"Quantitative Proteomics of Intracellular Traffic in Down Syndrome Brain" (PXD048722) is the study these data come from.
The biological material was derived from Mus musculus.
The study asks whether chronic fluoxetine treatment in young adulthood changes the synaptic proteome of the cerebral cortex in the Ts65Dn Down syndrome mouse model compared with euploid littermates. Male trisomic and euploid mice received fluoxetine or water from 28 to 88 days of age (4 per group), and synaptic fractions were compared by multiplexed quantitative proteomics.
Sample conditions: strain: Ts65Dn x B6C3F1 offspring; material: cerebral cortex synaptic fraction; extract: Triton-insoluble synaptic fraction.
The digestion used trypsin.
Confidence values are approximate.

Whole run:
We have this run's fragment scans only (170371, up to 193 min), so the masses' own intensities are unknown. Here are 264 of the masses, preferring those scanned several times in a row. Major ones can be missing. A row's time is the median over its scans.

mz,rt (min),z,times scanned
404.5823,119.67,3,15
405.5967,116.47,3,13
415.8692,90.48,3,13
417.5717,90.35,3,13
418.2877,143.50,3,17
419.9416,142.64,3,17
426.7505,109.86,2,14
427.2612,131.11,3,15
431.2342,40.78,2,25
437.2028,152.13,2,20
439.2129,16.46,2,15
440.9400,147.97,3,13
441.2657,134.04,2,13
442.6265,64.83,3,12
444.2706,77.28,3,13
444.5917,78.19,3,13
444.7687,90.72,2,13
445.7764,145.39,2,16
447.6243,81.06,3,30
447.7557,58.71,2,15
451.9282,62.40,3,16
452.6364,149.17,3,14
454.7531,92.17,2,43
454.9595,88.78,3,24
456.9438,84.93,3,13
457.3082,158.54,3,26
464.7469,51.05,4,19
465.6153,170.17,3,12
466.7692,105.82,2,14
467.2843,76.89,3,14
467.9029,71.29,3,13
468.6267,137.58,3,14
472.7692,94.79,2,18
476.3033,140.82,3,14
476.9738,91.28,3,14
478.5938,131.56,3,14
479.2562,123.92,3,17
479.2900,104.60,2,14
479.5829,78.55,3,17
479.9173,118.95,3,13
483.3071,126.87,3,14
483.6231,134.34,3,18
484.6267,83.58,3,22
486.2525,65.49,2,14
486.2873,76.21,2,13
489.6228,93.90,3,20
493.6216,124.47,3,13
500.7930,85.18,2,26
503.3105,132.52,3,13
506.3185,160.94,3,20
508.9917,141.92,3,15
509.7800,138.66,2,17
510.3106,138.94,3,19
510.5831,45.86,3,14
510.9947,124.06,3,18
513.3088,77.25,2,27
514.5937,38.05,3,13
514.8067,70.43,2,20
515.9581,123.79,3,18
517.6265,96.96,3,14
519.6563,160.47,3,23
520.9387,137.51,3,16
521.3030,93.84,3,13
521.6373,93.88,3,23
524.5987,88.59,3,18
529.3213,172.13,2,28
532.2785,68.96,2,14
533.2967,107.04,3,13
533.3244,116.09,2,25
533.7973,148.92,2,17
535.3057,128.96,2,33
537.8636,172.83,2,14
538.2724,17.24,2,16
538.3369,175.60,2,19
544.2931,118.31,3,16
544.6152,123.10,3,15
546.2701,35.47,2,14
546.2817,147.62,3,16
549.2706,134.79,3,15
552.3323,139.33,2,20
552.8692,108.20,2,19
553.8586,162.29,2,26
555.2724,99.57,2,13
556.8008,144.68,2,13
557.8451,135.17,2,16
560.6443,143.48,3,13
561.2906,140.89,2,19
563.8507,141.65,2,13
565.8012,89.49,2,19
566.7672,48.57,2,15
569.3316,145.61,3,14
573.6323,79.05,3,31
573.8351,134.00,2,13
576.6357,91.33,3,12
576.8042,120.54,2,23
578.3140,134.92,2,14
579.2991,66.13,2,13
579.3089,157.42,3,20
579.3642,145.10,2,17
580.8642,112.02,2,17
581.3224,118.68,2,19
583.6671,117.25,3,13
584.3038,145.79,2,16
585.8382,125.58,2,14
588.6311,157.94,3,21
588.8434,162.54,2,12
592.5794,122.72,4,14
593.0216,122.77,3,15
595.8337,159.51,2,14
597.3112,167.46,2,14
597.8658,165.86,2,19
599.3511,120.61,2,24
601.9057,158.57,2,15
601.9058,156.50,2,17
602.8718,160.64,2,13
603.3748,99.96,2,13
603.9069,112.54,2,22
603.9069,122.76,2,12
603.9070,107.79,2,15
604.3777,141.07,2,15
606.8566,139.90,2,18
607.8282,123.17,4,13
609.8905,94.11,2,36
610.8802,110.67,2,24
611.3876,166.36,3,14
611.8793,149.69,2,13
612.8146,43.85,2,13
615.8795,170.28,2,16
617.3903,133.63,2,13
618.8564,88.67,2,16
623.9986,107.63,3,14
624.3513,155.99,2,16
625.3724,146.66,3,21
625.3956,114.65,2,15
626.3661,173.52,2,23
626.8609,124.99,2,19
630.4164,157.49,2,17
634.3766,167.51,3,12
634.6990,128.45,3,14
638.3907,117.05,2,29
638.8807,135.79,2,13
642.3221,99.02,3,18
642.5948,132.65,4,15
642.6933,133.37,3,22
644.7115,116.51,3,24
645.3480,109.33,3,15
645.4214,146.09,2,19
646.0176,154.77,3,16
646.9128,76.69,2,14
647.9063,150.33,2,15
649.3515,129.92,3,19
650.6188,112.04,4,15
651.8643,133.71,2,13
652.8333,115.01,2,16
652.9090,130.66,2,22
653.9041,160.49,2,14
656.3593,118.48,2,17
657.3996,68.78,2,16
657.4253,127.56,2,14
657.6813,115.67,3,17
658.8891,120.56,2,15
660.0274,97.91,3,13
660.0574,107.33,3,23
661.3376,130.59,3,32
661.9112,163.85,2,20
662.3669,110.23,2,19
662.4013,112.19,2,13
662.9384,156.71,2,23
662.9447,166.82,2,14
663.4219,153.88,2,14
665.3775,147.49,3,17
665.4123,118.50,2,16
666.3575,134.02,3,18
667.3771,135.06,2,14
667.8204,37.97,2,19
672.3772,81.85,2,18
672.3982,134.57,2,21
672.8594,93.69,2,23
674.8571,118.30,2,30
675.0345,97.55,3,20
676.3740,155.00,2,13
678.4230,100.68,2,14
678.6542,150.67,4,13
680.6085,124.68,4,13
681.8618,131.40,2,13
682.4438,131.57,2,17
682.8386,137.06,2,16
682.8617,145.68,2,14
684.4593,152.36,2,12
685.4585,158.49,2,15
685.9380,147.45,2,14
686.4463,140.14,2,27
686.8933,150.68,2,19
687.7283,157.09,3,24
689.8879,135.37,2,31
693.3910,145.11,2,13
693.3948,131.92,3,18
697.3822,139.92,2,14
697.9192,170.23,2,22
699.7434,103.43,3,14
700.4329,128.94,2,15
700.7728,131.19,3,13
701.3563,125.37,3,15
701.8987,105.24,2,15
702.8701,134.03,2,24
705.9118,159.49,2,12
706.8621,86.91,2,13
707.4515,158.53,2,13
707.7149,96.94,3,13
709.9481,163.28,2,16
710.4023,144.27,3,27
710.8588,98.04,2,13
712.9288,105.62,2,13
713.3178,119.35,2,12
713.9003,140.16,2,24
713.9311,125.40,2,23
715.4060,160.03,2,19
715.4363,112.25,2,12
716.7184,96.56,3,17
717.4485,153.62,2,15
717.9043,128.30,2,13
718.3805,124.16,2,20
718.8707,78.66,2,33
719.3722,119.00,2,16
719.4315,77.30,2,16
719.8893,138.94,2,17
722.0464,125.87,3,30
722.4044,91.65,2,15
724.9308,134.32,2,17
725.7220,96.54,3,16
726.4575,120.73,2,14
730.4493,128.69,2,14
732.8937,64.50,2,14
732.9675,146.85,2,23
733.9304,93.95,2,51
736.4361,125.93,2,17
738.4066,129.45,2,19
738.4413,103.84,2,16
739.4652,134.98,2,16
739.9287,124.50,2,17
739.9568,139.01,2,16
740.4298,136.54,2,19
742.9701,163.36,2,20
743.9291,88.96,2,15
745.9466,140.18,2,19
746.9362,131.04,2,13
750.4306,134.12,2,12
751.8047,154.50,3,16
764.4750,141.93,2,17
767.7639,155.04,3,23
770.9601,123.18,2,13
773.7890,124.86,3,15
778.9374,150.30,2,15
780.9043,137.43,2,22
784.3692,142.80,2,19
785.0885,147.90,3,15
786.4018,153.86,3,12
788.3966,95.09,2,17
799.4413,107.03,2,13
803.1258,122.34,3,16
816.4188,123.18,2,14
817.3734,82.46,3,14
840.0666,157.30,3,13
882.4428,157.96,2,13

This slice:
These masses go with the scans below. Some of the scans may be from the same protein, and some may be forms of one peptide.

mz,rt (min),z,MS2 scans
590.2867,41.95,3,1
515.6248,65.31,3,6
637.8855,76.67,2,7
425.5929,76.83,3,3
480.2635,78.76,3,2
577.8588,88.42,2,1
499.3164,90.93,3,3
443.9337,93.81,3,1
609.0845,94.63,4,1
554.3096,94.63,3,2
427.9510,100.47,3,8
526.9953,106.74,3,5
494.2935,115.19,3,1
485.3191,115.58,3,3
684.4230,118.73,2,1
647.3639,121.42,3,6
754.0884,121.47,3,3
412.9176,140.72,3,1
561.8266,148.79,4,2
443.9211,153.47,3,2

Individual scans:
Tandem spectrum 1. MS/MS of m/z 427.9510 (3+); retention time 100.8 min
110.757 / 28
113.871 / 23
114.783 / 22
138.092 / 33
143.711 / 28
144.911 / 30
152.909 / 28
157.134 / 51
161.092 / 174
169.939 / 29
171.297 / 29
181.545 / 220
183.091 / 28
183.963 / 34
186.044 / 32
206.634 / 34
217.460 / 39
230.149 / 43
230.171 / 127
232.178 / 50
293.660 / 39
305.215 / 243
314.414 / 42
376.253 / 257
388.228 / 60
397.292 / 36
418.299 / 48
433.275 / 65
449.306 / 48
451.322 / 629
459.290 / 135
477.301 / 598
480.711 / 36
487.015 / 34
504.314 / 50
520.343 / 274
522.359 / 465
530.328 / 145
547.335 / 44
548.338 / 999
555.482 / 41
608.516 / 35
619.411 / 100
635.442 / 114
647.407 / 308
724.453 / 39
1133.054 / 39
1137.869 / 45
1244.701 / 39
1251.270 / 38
Interpreted peaks: 451.322 y_1 +K(+304.21), 522.359 y_2 +A, 635.442 y_3 +L, 376.253 b_1 +(+304.21)-A, 477.301 b_2 +T, 548.338 b_3 +A, 647.407 b_4 +V, 459.290 b_2-H2O, 530.328 b_3-H2O, 449.306 a_2, 520.343 a_3, 619.411 a_4, 305.215 cleaved tag
Rank 1: (+304.21)-ATAVLAK(+304.21)
Assignment confidence: near certain, 99%
Protein: Ubiquitin-conjugating enzyme E2 variant 1 (Ube2v1, Q9CZY3)

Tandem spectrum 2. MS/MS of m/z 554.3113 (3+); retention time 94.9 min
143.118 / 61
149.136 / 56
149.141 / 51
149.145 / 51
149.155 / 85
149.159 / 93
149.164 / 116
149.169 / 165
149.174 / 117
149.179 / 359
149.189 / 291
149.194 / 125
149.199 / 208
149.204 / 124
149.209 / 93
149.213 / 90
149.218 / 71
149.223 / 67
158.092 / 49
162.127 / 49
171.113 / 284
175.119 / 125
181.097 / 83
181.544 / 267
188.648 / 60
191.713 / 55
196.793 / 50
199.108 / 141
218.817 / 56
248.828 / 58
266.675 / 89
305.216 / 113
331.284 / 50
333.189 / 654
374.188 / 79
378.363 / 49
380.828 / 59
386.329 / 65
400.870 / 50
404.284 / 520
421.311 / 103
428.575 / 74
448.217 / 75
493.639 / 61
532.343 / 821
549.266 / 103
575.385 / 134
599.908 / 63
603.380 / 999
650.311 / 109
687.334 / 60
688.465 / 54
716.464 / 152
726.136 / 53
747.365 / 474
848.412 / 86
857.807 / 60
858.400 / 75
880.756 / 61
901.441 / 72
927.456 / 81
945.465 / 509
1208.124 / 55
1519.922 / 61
Interpreted peaks: 175.119 y_1 +R, 333.189 y_3 +GT, 448.217 y_4 +N(+0.98), 549.266 y_5 +T, 650.311 y_6 +T, 747.365 y_7 +P, 374.188 y_7 2+, 848.412 y_8 +T, 945.465 y_9 +P, 404.284 b_1 +(+304.21)-V, 532.343 b_2 +Q, 603.380 b_3 +A, 716.464 b_4 +L, 158.092 y_1-NH3, 927.456 y_9-H2O, 575.385 a_3, 688.465 a_4, 171.113 int(PT-CO), 181.097 int(PT-H2O), 199.108 int(PT), 305.216 cleaved tag
Rank 1: (+304.21)-VQALPTPTTN(+0.98)GTR
Assignment confidence: near certain, 99%
Protein: Kinesin-like protein KIF21A (Kif21a, Q9QXL2)

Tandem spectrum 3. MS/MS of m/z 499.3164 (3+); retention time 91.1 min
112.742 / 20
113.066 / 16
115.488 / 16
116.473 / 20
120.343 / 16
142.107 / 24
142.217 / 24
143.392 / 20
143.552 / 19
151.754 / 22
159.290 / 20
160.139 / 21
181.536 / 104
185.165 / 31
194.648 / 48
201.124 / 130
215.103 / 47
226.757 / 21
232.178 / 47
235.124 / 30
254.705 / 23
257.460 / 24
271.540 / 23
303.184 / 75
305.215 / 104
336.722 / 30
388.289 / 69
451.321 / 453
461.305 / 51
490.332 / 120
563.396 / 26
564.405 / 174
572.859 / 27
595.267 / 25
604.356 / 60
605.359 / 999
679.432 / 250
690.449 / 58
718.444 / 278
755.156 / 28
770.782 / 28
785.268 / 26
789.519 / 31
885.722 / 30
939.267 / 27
Interpreted peaks: 451.321 y_1 +K(+304.21), 564.405 y_2 +I, 679.432 y_3 +D, 490.332 b_2 +K(+304.21)G, 605.359 b_3 +D, 303.184 b_3 2+, 718.444 b_4 +I, 690.449 a_4, 215.103 int(VD), 305.215 cleaved tag
Rank 1: K(+304.21)GDIVDIK(+304.21)
Assignment confidence: very likely, 90%
Protein: Large ribosomal subunit protein eL21 (Rpl21, O09167)

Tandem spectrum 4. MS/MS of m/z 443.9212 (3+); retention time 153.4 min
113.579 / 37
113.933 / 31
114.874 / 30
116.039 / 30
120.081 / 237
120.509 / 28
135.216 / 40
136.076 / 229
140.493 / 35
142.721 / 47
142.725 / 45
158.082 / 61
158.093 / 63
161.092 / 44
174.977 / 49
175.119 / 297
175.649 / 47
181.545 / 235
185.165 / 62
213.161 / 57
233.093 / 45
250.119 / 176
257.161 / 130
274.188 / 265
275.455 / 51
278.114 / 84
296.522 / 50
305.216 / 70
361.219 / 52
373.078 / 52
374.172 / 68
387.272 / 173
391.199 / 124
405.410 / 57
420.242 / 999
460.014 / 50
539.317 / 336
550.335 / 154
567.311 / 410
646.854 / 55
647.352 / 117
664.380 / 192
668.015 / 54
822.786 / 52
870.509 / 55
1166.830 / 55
Interpreted peaks: 175.119 y_1 +R, 274.188 y_2 +V, 387.272 y_3 +L, 550.335 y_4 +Y, 664.380 y_5 +N, 420.242 b_1 +(+304.21)-D, 567.311 b_2 +F, 158.093 y_1-NH3, 257.161 y_2-NH3, 647.352 y_5-NH3, 539.317 a_2, 185.165 int(LV-CO), 213.161 int(LV), 250.119 int(NY-CO), 278.114 int(NY), 391.199 int(NYL), 120.081 immonium F, 136.076 immonium Y, 305.216 cleaved tag
Rank 1: (+304.21)-DFVNYLVR
Assignment confidence: near certain, 99%
Protein: ATP-dependent RNA helicase A (Dhx9, O70133)

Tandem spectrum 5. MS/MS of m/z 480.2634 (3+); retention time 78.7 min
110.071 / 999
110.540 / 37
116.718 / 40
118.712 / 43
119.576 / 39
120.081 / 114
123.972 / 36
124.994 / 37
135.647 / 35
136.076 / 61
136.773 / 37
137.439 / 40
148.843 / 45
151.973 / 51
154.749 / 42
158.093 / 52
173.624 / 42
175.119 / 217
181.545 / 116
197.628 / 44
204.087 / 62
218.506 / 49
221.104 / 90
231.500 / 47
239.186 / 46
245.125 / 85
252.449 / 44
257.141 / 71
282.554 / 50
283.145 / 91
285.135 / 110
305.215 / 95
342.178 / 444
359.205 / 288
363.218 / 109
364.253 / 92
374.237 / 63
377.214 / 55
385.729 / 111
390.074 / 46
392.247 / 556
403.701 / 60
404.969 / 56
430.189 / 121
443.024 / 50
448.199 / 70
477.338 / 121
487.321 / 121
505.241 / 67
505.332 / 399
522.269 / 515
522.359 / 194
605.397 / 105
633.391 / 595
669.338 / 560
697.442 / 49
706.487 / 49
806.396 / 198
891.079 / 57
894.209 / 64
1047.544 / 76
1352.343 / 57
Interpreted peaks: 175.119 y_1 +R, 359.205 y_3 +PS, 522.269 y_4 +Y, 669.338 y_5 +F, 806.396 y_6 +H, 403.701 y_6 2+, 1047.544 y_8 +LQ, 392.247 b_1 +(+304.21)-S, 505.332 b_2 +L, 633.391 b_3 +Q, 385.729 b_4 2+ +H, 158.093 y_1-NH3, 245.125 y_2-NH3, 342.178 y_3-NH3, 505.241 y_4-NH3, 487.321 b_2-H2O, 377.214 b_4-NH3 2+, 364.253 a_1, 477.338 a_2, 605.397 a_3, 257.141 int(HF-CO), 285.135 int(HF), 448.199 int(HFY), 110.071 immonium H, 120.081 immonium F, 136.076 immonium Y, 305.215 cleaved tag
Rank 1: (+304.21)-SLQHFYPSR
Assignment confidence: near certain, 99%
Protein: Eukaryotic translation initiation factor 4 gamma 1 (Eif4g1, Q6NZJ6)

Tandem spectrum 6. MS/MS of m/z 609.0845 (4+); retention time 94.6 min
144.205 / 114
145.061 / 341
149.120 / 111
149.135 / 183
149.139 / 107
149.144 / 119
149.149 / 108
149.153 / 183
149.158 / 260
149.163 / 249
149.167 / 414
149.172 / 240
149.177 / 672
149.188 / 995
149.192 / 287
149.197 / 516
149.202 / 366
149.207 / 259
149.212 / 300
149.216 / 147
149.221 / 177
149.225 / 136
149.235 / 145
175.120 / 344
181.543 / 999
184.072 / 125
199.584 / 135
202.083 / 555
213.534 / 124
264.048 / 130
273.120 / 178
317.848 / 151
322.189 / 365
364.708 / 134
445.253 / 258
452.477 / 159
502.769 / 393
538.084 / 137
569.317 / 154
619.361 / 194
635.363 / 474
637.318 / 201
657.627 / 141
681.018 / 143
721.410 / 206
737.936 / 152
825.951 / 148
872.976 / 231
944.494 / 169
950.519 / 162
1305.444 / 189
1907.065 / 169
Interpreted peaks: 175.120 y_1 +R, 322.189 y_2 +F, 619.361 y_5 +PIS, 445.253 y_7 2+ +RN, 502.769 y_8 2+ +D, 637.318 y_11 2+ +GPD, 569.317 y_12 3+ +K(+304.21), 635.363 y_14 3+ +VV, 145.061 b_2 +SG, 202.083 b_3 +G, 273.120 b_4 +A, 184.072 b_3-H2O
Rank 1: SGGATGVVVK(+304.21)GPDDRNPISFR
Assignment confidence: near certain, 99%
Protein: Regulator of MON1-CCZ1 complex (Rmc1, Q8VC42)

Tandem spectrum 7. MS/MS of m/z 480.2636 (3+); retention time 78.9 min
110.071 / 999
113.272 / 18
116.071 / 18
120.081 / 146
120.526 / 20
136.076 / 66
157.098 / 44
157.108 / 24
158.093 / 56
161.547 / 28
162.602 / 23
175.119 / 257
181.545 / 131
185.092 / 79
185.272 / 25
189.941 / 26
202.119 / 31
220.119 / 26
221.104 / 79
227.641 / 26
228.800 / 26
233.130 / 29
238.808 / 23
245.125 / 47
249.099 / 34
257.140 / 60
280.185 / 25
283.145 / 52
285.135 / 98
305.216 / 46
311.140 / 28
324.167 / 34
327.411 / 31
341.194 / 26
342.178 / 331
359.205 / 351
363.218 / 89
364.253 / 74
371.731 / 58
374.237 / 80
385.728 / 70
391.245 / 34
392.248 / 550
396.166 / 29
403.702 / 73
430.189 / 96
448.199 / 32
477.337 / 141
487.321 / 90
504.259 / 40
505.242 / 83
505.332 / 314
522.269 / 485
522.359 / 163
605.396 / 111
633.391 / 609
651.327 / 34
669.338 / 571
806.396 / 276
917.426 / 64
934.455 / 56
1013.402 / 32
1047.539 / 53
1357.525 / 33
The same precursor as scan 5 and at about the same time. Recurring here: scan 5's b_4 2+, y_1, y_3, y_4, y_5, y_6, y_6 2+ and y_8.
Interpreted peaks: 175.119 y_1 +R, 359.205 y_3 +PS, 522.269 y_4 +Y, 669.338 y_5 +F, 806.396 y_6 +H, 403.702 y_6 2+, 934.455 y_7 +Q, 1047.539 y_8 +L, 392.248 b_1 +(+304.21)-S, 505.332 b_2 +L, 633.391 b_3 +Q, 385.728 b_4 2+ +H, 157.108 y_1-H2O, 158.093 y_1-NH3, 245.125 y_2-NH3, 341.194 y_3-H2O, 342.178 y_3-NH3, 504.259 y_4-H2O, 505.242 y_4-NH3, 651.327 y_5-H2O, 917.426 y_7-NH3, 487.321 b_2-H2O, 364.253 a_1, 477.337 a_2, 605.396 a_3, 157.098 int(PS-CO), 185.092 int(PS), 257.140 int(HF-CO), 283.145 int(FY-CO), 285.135 int(HF), 311.140 int(FY), 448.199 int(HFY), 110.071 immonium H, 120.081 immonium F, 136.076 immonium Y, 305.216 cleaved tag
Rank 1: (+304.21)-SLQHFYPSR
Assignment confidence: near certain, 99%
Protein: Eukaryotic translation initiation factor 4 gamma 1 (Eif4g1, Q6NZJ6)

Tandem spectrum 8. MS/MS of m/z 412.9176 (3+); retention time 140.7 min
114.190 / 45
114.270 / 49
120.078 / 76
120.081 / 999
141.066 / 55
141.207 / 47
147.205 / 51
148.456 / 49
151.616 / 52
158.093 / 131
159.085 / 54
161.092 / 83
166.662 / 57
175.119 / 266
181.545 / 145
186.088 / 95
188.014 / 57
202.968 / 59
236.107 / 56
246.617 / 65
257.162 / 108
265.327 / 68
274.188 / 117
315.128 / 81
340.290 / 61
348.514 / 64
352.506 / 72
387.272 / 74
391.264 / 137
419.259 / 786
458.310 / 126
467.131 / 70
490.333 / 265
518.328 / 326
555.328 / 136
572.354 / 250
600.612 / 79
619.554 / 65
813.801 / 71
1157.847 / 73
Interpreted peaks: 175.119 y_1 +R, 274.188 y_2 +V, 387.272 y_3 +L, 458.310 y_4 +A, 572.354 y_5 +N, 419.259 b_1 +(+304.21)-N, 518.328 b_2 +V, 158.093 y_1-NH3, 257.162 y_2-NH3, 555.328 y_5-NH3, 391.264 a_1, 490.333 a_2, 186.088 int(NA), 120.081 immonium F
Rank 1: (+304.21)-NVFNALVR
Assignment confidence: near certain, 99%
Protein: Mitochondrial 2-oxoglutarate/malate carrier protein (Slc25a11, Q9CR62)

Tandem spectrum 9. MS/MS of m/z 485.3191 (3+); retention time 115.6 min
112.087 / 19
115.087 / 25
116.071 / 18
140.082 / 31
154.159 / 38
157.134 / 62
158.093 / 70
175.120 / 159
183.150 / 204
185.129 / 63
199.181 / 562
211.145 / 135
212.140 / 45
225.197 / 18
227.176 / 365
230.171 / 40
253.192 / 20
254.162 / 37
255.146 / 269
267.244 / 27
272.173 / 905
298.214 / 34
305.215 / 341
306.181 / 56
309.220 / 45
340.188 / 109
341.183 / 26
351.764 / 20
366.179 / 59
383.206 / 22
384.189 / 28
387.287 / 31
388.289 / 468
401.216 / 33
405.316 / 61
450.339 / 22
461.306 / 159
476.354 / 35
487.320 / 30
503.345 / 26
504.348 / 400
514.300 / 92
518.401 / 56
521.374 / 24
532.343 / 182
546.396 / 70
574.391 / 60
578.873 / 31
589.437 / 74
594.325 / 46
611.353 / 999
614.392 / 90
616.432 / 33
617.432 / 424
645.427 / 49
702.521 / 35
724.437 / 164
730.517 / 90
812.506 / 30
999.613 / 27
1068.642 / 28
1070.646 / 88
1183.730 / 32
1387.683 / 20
Interpreted peaks: 175.120 y_1 +R, 272.173 y_2 +P, 401.216 y_3 +E, 514.300 y_4 +I, 611.353 y_5 +P, 306.181 y_5 2+, 724.437 y_6 +L, 578.873 y_7 2+ +K(+304.21), 614.392 y_8 2+ +A, 227.176 b_2 +IL, 298.214 b_3 +A, 730.517 b_4 +K(+304.21), 158.093 y_1-NH3, 254.162 y_2-H2O, 255.146 y_2-NH3, 383.206 y_3-H2O, 384.189 y_3-NH3, 594.325 y_5-NH3, 199.181 a_2, 702.521 a_4, 157.134 int(LA-CO), 183.150 int(LP-CO), 185.129 int(LA), 211.145 int(LP), 340.188 int(PIE), 476.354 int(AK(+304.21)-CO), 504.348 int(AK(+304.21)), 518.401 int(K(+304.21)L-CO), 546.396 int(K(+304.21)L), 617.432 int(LAK(+304.21)), 112.087 immonium R-NH3, 305.215 cleaved tag
Rank 1: ILAK(+304.21)LPIEPR
Assignment confidence: near certain, 99%
Protein: ATP-dependent RNA helicase A (Dhx9, O70133)

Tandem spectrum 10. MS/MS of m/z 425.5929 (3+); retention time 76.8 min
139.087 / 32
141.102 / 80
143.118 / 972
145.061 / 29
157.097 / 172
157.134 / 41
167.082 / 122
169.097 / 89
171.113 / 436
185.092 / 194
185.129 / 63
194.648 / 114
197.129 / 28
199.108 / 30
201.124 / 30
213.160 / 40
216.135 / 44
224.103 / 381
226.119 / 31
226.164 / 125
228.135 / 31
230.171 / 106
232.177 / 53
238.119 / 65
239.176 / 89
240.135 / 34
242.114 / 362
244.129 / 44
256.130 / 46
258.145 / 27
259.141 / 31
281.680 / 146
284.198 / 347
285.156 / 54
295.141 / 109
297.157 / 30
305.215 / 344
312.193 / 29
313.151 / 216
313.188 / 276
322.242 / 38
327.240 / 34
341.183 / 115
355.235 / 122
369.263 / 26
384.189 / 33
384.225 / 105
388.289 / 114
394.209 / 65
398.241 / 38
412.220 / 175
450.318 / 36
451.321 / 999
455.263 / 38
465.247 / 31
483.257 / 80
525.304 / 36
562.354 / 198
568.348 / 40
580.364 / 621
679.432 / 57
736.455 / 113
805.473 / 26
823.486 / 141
Interpreted peaks: 451.321 y_1 +K(+304.21), 226.164 y_1 2+, 580.364 y_2 +E, 679.432 y_3 +V, 736.455 y_4 +G, 823.486 y_5 +S, 171.113 b_2 +AV, 284.198 b_3 +I, 355.235 b_4 +A, 562.354 y_2-H2O, 281.680 y_2-H2O 2+, 805.473 y_5-H2O, 143.118 a_2, 327.240 a_4, 141.102 int(AP-CO), 145.061 int(SG), 157.097 int(GV), 157.134 int(IA-CO), 167.082 int(PS-H2O), 169.097 int(AP), 185.092 int(PS), 185.129 int(IA), 213.160 int(VI), 224.103 int(PSG-H2O), 226.119 int(SGV-H2O), 238.119 int(APS-H2O), 242.114 int(PSG), 244.129 int(SGV), 256.130 int(APS), 313.151 int(APSG), 341.183 int(PSGV), 305.215 cleaved tag
Rank 1: AVIAPSGVEK(+304.21)
Assignment confidence: near certain, 99%
Protein: NADH dehydrogenase [ubiquinone] 1 beta subcomplex subunit 11, mitochondrial (Ndufb11, O09111)

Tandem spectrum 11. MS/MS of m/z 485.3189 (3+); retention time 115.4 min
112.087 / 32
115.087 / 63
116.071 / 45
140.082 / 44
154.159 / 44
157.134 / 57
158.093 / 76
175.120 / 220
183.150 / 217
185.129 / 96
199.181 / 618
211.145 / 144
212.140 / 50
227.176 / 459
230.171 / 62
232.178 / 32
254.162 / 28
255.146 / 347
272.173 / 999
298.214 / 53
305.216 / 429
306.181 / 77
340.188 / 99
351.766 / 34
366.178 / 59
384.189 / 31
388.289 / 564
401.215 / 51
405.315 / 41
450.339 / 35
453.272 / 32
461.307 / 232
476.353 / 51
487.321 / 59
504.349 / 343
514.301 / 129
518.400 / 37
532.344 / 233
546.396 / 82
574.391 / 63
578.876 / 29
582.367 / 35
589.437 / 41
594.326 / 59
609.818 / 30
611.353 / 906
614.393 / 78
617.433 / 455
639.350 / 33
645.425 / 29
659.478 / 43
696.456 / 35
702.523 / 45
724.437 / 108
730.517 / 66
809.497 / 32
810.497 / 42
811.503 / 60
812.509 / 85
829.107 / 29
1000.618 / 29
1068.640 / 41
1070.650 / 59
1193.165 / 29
The same precursor as scan 9 and at about the same time. Shared peaks include that scan's y_2, y_3, y_4, y_5, y_5 2+, y_6, y_7 2+ and y_8 2+.
Interpreted peaks: 175.120 y_1 +R, 272.173 y_2 +P, 401.215 y_3 +E, 514.301 y_4 +I, 611.353 y_5 +P, 306.181 y_5 2+, 724.437 y_6 +L, 578.876 y_7 2+ +K(+304.21), 614.393 y_8 2+ +A, 227.176 b_2 +IL, 298.214 b_3 +A, 730.517 b_4 +K(+304.21), 158.093 y_1-NH3, 254.162 y_2-H2O, 255.146 y_2-NH3, 384.189 y_3-NH3, 594.326 y_5-NH3, 199.181 a_2, 702.523 a_4, 157.134 int(LA-CO), 183.150 int(LP-CO), 185.129 int(LA), 211.145 int(LP), 340.188 int(PIE), 453.272 int(LPIE), 476.353 int(AK(+304.21)-CO), 504.349 int(AK(+304.21)), 518.400 int(K(+304.21)L-CO), 546.396 int(K(+304.21)L), 617.433 int(LAK(+304.21)), 112.087 immonium R-NH3, 305.216 cleaved tag
Rank 1: ILAK(+304.21)LPIEPR
Assignment confidence: near certain, 99%
Protein: ATP-dependent RNA helicase A (Dhx9, O70133)

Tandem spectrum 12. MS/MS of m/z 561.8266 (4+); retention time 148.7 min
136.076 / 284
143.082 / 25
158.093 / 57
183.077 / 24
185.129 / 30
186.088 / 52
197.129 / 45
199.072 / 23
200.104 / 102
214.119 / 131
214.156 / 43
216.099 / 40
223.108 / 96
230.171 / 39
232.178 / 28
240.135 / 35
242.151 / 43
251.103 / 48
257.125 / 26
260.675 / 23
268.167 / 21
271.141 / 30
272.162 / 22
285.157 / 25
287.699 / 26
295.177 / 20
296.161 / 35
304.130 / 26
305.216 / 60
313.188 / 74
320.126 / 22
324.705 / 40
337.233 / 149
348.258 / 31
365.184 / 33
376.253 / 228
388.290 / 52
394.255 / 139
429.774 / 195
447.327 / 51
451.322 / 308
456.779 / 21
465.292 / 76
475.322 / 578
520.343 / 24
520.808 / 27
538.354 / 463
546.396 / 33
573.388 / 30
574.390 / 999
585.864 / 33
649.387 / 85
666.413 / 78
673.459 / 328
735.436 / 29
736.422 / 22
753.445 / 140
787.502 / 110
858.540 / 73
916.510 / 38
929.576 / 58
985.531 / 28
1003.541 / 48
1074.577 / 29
Interpreted peaks: 451.322 y_1 +K(+304.21), 538.354 y_2 +S, 666.413 y_3 +Q, 753.445 y_4 +S, 916.510 y_5 +Y, 1003.541 y_6 +S, 1074.577 y_7 +A, 376.253 b_1 +(+304.21)-A, 475.322 b_2 +V, 574.390 b_3 +V, 673.459 b_4 +V, 787.502 b_5 +N, 858.540 b_6 +A, 929.576 b_7 +A, 520.343 y_2-H2O, 260.675 y_2-H2O 2+, 649.387 y_3-NH3, 324.705 y_3-H2O 2+, 735.436 y_4-H2O, 736.422 y_4-NH3, 985.531 y_6-H2O, 348.258 a_1, 447.327 a_2, 546.396 a_3, 143.082 int(AA), 158.093 int(NA-CO), 185.129 int(LA), 186.088 int(NA), 200.104 int(AQ), 214.119 int(VN), 214.156 int(QL-CO), 216.099 int(SQ), 223.108 int(SY-CO), 242.151 int(QL), 251.103 int(SY), 257.125 int(NAA), 271.141 int(AAQ), 272.162 int(LAS), 285.157 int(VNA), 313.188 int(VVN), 136.076 immonium Y, 305.216 cleaved tag
Rank 1: (+304.21)-AVVVNAAQLASYSQSK(+304.21)
Assignment confidence: near certain, 99%
Protein: Mitochondrial 2-oxoglutarate/malate carrier protein (Slc25a11, Q9CR62)

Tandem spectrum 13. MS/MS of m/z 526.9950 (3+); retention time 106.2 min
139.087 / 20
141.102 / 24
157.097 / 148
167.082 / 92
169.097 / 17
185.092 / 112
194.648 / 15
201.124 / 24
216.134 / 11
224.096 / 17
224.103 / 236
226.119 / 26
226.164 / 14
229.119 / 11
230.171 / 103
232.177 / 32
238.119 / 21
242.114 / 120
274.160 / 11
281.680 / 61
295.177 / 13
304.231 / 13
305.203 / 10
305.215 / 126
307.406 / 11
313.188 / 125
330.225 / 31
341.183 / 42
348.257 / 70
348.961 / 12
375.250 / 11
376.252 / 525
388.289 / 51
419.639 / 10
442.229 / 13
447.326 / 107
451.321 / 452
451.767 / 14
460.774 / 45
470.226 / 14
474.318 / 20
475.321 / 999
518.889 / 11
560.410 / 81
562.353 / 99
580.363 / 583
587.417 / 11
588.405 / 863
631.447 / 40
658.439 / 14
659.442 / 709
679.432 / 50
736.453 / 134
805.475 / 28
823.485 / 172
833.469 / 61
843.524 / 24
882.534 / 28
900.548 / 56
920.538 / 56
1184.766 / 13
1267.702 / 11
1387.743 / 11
Against scan 10, the neutral mass is about 304.21 Da heavier. Shared peaks include that scan's y_1, y_1 2+, y_2, y_3, y_4 and y_5. Shifted by that mass: that scan's b_2 to 475.321, b_3 to 588.405, b_4 to 659.442.
Interpreted peaks: 451.321 y_1 +K(+304.21), 226.164 y_1 2+, 580.363 y_2 +E, 679.432 y_3 +V, 736.453 y_4 +G, 823.485 y_5 +S, 920.538 y_6 +P, 460.774 y_6 2+, 376.252 b_1 +(+304.21)-A, 475.321 b_2 +V, 588.405 b_3 +I, 659.442 b_4 +A, 843.524 b_6 +PS, 900.548 b_7 +G, 562.353 y_2-H2O, 281.680 y_2-H2O 2+, 805.475 y_5-H2O, 451.767 y_6-H2O 2+, 882.534 b_7-H2O, 348.257 a_1, 447.326 a_2, 560.410 a_3, 631.447 a_4, 141.102 int(AP-CO), 157.097 int(GV), 167.082 int(PS-H2O), 169.097 int(AP), 185.092 int(PS), 201.124 int(VE-CO), 224.103 int(PSG-H2O), 229.119 int(VE), 242.114 int(PSG), 341.183 int(PSGV), 470.226 int(PSGVE), 305.215 cleaved tag
Rank 1: (+304.21)-AVIAPSGVEK(+304.21)
Assignment confidence: near certain, 99%
Protein: NADH dehydrogenase [ubiquinone] 1 beta subcomplex subunit 11, mitochondrial (Ndufb11, O09111)

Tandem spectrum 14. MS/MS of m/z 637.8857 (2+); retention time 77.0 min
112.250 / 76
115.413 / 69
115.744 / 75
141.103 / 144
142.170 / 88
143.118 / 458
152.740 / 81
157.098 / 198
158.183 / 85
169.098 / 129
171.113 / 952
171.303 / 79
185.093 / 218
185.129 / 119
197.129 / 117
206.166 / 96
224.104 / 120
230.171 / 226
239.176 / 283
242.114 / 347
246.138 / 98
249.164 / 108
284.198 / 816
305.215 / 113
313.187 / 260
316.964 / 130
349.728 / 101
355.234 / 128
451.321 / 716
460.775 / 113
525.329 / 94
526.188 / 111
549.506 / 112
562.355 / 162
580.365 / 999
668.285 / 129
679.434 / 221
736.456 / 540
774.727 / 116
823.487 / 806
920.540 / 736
The same neutral mass as scan 10, in a different charge state and at about the same time. Shared peaks include that scan's b_2, b_3, b_4, y_1, y_2, y_3, y_4 and y_5.
Interpreted peaks: 451.321 y_1 +K(+304.21), 580.365 y_2 +E, 679.434 y_3 +V, 736.456 y_4 +G, 823.487 y_5 +S, 920.540 y_6 +P, 460.775 y_6 2+, 171.113 b_2 +AV, 284.198 b_3 +I, 355.234 b_4 +A, 562.355 y_2-H2O, 143.118 a_2, 141.103 int(AP-CO), 157.098 int(GV), 169.098 int(AP), 185.093 int(PS), 185.129 int(IA), 224.104 int(PSG-H2O), 242.114 int(PSG), 305.215 cleaved tag
Rank 1: AVIAPSGVEK(+304.21)
Assignment confidence: near certain, 99%
Protein: NADH dehydrogenase [ubiquinone] 1 beta subcomplex subunit 11, mitochondrial (Ndufb11, O09111)

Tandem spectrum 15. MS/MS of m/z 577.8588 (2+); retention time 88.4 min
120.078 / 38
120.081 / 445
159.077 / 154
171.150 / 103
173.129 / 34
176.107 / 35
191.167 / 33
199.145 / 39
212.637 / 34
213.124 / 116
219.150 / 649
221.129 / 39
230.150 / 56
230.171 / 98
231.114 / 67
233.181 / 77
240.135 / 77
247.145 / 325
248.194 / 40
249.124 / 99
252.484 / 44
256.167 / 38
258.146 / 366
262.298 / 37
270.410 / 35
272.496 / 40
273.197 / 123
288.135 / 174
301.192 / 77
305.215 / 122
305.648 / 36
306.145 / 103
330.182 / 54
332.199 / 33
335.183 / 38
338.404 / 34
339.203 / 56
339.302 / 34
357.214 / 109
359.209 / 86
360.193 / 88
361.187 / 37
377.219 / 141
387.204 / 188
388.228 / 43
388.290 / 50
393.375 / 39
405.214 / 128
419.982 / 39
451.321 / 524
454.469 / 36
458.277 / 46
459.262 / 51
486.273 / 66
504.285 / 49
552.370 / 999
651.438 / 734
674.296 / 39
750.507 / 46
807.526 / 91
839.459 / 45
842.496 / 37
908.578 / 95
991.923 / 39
Interpreted peaks: 451.321 y_1 +K(+304.21), 552.370 y_2 +T, 651.438 y_3 +V, 750.507 y_4 +V, 807.526 y_5 +G, 908.578 y_6 +T, 247.145 b_2 +VF, 405.214 b_4 +TG, 504.285 b_5 +V, 330.182 b_3-H2O, 387.204 b_4-H2O, 486.273 b_5-H2O, 219.150 a_2, 377.219 a_4, 159.077 int(TG), 171.150 int(VV-CO), 199.145 int(VV), 221.129 int(FT-CO), 231.114 int(FT-H2O), 240.135 int(TGV-H2O), 249.124 int(FT), 256.167 int(GVV), 258.146 int(TGV), 288.135 int(FTG-H2O), 306.145 int(FTG), 357.214 int(TGVV), 120.081 immonium F, 305.215 cleaved tag
Rank 1: VFTGVVTK(+304.21)
Assignment confidence: near certain, 99%
Protein: Cell division cycle and apoptosis regulator protein 1 (Ccar1, Q8CH18)

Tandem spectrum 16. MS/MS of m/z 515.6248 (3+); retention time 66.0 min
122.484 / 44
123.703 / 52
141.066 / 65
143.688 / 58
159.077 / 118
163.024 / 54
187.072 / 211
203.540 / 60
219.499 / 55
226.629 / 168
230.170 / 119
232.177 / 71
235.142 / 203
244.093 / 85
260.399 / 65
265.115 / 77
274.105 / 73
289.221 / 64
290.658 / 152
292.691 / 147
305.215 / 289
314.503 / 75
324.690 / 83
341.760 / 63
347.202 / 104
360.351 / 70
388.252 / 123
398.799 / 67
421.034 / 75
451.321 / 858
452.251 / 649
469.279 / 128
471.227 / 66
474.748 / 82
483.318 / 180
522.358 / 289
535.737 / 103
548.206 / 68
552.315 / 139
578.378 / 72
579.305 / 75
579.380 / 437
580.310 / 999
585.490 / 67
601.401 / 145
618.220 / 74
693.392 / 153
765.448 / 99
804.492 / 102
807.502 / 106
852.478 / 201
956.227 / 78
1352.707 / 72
Interpreted peaks: 451.321 y_1 +K(+304.21), 522.358 y_2 +A, 579.380 y_3 +G, 765.448 y_5 +GE, 852.478 y_6 +S, 452.251 b_1 +(+304.21)-M(+15.99), 580.310 b_2 +Q, 693.392 b_3 +L, 552.315 a_2, 159.077 int(GE-CO), 187.072 int(GE), 244.093 int(GEG), 274.105 int(SGE), 305.215 cleaved tag
Rank 1: (+304.21)-M(+15.99)QLSGEGAK(+304.21)
Assignment confidence: near certain, 99%
Protein: Mitochondrial 2-oxoglutarate/malate carrier protein (Slc25a11, Q9CR62)

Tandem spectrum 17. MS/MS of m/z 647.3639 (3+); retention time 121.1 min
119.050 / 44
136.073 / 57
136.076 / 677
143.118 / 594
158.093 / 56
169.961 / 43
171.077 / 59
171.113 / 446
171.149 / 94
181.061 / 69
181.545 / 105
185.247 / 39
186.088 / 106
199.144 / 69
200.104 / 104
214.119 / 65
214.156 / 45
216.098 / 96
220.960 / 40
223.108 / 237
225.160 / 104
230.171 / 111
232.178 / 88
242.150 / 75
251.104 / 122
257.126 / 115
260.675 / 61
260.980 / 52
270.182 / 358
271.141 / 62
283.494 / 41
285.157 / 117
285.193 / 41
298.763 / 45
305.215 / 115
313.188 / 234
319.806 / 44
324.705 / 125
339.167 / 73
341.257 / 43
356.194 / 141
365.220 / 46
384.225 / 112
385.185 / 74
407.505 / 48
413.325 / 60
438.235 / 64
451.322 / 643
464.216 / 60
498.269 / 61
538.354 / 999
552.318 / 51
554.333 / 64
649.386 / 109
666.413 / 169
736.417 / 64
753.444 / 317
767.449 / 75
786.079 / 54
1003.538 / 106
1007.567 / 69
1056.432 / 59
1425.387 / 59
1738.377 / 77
Compared with scan 12, this peptide measures about 304.21 Da lighter. The peaks in common include scan 12's y_1, y_2, y_3, y_4 and y_6. Moved by the same mass: that scan's b_2 to 171.113, b_3 to 270.182, b_6 to 554.333.
Interpreted peaks: 451.322 y_1 +K(+304.21), 538.354 y_2 +S, 666.413 y_3 +Q, 753.444 y_4 +S, 1003.538 y_6 +SY, 171.113 b_2 +AV, 270.182 b_3 +V, 554.333 b_6 +VNA, 260.675 y_2-H2O 2+, 649.386 y_3-NH3, 324.705 y_3-H2O 2+, 736.417 y_4-NH3, 143.118 a_2, 158.093 int(NA-CO), 171.149 int(VV-CO), 186.088 int(NA), 199.144 int(VV), 200.104 int(AQ), 214.119 int(VN), 214.156 int(QL-CO), 216.098 int(SQ), 223.108 int(SY-CO), 242.150 int(QL), 251.104 int(SY), 257.126 int(NAA), 271.141 int(AAQ), 285.157 int(VNA), 313.188 int(VVN), 356.194 int(VNAA), 384.225 int(VVNA), 385.185 int(NAAQ), 136.076 immonium Y, 305.215 cleaved tag
Rank 1: AVVVNAAQLASYSQSK(+304.21)
Assignment confidence: near certain, 99%
Protein: Mitochondrial 2-oxoglutarate/malate carrier protein (Slc25a11, Q9CR62)

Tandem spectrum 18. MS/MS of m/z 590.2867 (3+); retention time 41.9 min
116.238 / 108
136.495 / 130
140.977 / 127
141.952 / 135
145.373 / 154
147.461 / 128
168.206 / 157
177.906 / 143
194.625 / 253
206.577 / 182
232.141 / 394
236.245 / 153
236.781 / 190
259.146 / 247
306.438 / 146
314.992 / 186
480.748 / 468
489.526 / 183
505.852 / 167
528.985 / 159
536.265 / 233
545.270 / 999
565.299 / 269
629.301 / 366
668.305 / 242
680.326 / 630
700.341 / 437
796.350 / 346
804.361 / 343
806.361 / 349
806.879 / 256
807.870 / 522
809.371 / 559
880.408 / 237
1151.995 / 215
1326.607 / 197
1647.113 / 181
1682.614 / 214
Interpreted peaks: 232.141 y_2 +GR, 194.625 y_3 2+ +R, 259.146 y_4 2+ +E, 480.748 y_9 2+, 545.270 y_10 2+ +E, 668.305 y_12 2+ +MD, 565.299 b_2 +(+304.21)-EM, 680.326 b_3 +D, 809.371 b_4 +E, 880.408 b_5 +A, 629.301 y_5-NH3, 700.341 y_6-NH3, 536.265 y_10-H2O 2+
Rank 1: (+304.21)-EMDEAATAEERGR
Assignment confidence: near certain, 99%
Protein: Eukaryotic translation initiation factor 4 gamma 1 (Eif4g1, Q6NZJ6)

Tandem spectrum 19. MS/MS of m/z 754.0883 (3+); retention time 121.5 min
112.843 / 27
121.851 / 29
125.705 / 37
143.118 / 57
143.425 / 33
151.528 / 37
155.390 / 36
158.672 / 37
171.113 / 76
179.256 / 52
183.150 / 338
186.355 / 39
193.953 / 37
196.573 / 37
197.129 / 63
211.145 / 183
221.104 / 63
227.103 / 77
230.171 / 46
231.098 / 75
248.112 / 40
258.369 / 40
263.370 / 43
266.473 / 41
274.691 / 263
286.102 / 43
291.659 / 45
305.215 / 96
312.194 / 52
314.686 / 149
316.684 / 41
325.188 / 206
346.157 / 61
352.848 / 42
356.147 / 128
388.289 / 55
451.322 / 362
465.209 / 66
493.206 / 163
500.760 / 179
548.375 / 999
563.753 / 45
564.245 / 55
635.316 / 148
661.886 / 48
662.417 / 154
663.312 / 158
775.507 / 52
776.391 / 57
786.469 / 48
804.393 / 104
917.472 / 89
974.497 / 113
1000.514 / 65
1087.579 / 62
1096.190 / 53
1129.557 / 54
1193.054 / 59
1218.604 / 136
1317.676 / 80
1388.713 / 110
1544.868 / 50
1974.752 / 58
Interpreted peaks: -
Rank 1: not identified

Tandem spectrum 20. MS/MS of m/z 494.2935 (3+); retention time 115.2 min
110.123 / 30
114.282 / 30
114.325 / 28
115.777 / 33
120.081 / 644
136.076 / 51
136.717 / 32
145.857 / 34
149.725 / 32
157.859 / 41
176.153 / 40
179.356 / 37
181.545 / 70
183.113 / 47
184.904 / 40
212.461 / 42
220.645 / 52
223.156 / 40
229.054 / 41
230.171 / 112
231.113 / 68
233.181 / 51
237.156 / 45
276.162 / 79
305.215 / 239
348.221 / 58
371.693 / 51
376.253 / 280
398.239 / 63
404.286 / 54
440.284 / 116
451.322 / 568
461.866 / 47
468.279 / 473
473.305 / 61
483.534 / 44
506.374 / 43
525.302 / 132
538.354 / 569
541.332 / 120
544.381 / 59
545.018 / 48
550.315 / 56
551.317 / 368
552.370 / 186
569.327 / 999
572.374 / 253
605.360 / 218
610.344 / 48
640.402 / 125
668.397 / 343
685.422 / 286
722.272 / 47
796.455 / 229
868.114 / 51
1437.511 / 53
Interpreted peaks: 451.322 y_1 +K(+304.21), 538.354 y_2 +S, 685.422 y_3 +F, 468.279 b_1 +(+304.21)-Y, 569.327 b_2 +T, 668.397 b_3 +V, 796.455 b_4 +Q, 398.239 y_4-H2O 2+, 551.317 b_2-H2O, 440.284 a_1, 541.332 a_2, 640.402 a_3, 120.081 immonium F, 136.076 immonium Y, 305.215 cleaved tag
Rank 1: (+304.21)-YTVQFSK(+304.21)
Assignment confidence: near certain, 98%
Protein: Cell division cycle and apoptosis regulator protein 1 (Ccar1, Q8CH18)

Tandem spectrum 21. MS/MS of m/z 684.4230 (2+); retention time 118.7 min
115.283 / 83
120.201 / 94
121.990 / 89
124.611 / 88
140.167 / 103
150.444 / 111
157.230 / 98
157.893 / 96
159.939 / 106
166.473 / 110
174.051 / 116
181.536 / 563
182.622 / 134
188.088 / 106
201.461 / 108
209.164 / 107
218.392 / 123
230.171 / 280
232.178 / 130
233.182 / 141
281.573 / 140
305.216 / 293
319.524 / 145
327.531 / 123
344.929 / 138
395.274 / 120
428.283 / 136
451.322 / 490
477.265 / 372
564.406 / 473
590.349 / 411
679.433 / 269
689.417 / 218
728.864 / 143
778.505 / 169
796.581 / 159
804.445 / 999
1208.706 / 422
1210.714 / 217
Against scan 3, the neutral mass is about 128.10 Da lighter. Shared peaks include that scan's y_1, y_2 and y_3. Shifted by that mass: that scan's b_3 to 477.265 (b_2 here), b_4 to 590.349 (b_3 here).
Interpreted peaks: 451.322 y_1 +K(+304.21), 564.406 y_2 +I, 679.433 y_3 +D, 778.505 y_4 +V, 477.265 b_2 +(+304.21)-GD, 590.349 b_3 +I, 689.417 b_4 +V, 804.445 b_5 +D, 305.216 cleaved tag
Rank 1: (+304.21)-GDIVDIK(+304.21)
Assignment confidence: very likely, 95%
Protein: Large ribosomal subunit protein eL21 (Rpl21, O09167)

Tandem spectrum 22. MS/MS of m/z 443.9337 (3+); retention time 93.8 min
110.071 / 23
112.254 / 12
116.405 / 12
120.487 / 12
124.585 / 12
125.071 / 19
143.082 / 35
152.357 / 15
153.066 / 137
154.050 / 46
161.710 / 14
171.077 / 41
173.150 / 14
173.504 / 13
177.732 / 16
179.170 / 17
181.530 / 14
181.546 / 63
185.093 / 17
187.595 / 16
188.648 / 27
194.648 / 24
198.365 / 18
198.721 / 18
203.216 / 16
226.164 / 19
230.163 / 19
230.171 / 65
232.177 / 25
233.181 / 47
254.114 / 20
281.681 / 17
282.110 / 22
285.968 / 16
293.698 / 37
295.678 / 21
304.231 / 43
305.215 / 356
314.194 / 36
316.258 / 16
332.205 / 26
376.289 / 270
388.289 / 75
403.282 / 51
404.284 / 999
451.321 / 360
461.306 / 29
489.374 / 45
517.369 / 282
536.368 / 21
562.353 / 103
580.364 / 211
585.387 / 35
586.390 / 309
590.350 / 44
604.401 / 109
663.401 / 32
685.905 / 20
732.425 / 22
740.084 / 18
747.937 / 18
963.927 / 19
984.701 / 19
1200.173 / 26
Interpreted peaks: -
Rank 1: unknown

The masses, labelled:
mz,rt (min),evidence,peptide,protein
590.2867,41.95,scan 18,(+304.21)-EMDEAATAEERGR,Eif4g1
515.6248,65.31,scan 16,(+304.21)-M(+15.99)QLSGEGAK(+304.21),Slc25a11
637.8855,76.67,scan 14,AVIAPSGVEK(+304.21),Ndufb11
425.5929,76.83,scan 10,AVIAPSGVEK(+304.21),Ndufb11
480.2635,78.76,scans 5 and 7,(+304.21)-SLQHFYPSR,Eif4g1
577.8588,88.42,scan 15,VFTGVVTK(+304.21),Ccar1
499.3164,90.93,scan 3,K(+304.21)GDIVDIK(+304.21),Rpl21
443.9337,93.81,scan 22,unknown,-
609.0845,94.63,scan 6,SGGATGVVVK(+304.21)GPDDRNPISFR,Rmc1
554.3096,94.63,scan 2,(+304.21)-VQALPTPTTN(+0.98)GTR,Kif21a
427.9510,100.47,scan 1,(+304.21)-ATAVLAK(+304.21),Ube2v1
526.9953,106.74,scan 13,(+304.21)-AVIAPSGVEK(+304.21),Ndufb11
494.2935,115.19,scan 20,(+304.21)-YTVQFSK(+304.21),Ccar1
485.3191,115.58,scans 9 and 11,ILAK(+304.21)LPIEPR,Dhx9
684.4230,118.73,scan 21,(+304.21)-GDIVDIK(+304.21),Rpl21
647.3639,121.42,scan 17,AVVVNAAQLASYSQSK(+304.21),Slc25a11
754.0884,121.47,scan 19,unknown,-
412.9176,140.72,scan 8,(+304.21)-NVFNALVR,Slc25a11
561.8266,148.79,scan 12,(+304.21)-AVVVNAAQLASYSQSK(+304.21),Slc25a11
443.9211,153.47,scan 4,(+304.21)-DFVNYLVR,Dhx9

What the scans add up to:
- Scans 3 and 21: 2 peptides of Large ribosomal subunit protein eL21 (Rpl21, O09167). These scans cover residues 36-43 of its 160 residues.
- Scans 4, 9 and 11: 2 peptides of ATP-dependent RNA helicase A (Dhx9, O70133). These scans cover residues 64-71 and 856-865 of its 1380 residues.
- Scans 5, 7 and 18: 2 peptides of Eukaryotic translation initiation factor 4 gamma 1 (Eif4g1, Q6NZJ6). These scans cover residues 54-62 and 871-883 of its 1600 residues.
- Scans 8, 12, 16 and 17: 3 peptides of Mitochondrial 2-oxoglutarate/malate carrier protein (Slc25a11, Q9CR62). These scans cover residues 49-57, 163-170 and 191-206 of its 314 residues.
- Scans 15 and 20: 2 peptides of Cell division cycle and apoptosis regulator protein 1 (Ccar1, Q8CH18). These scans cover residues 146-153 and 359-365 of its 1146 residues.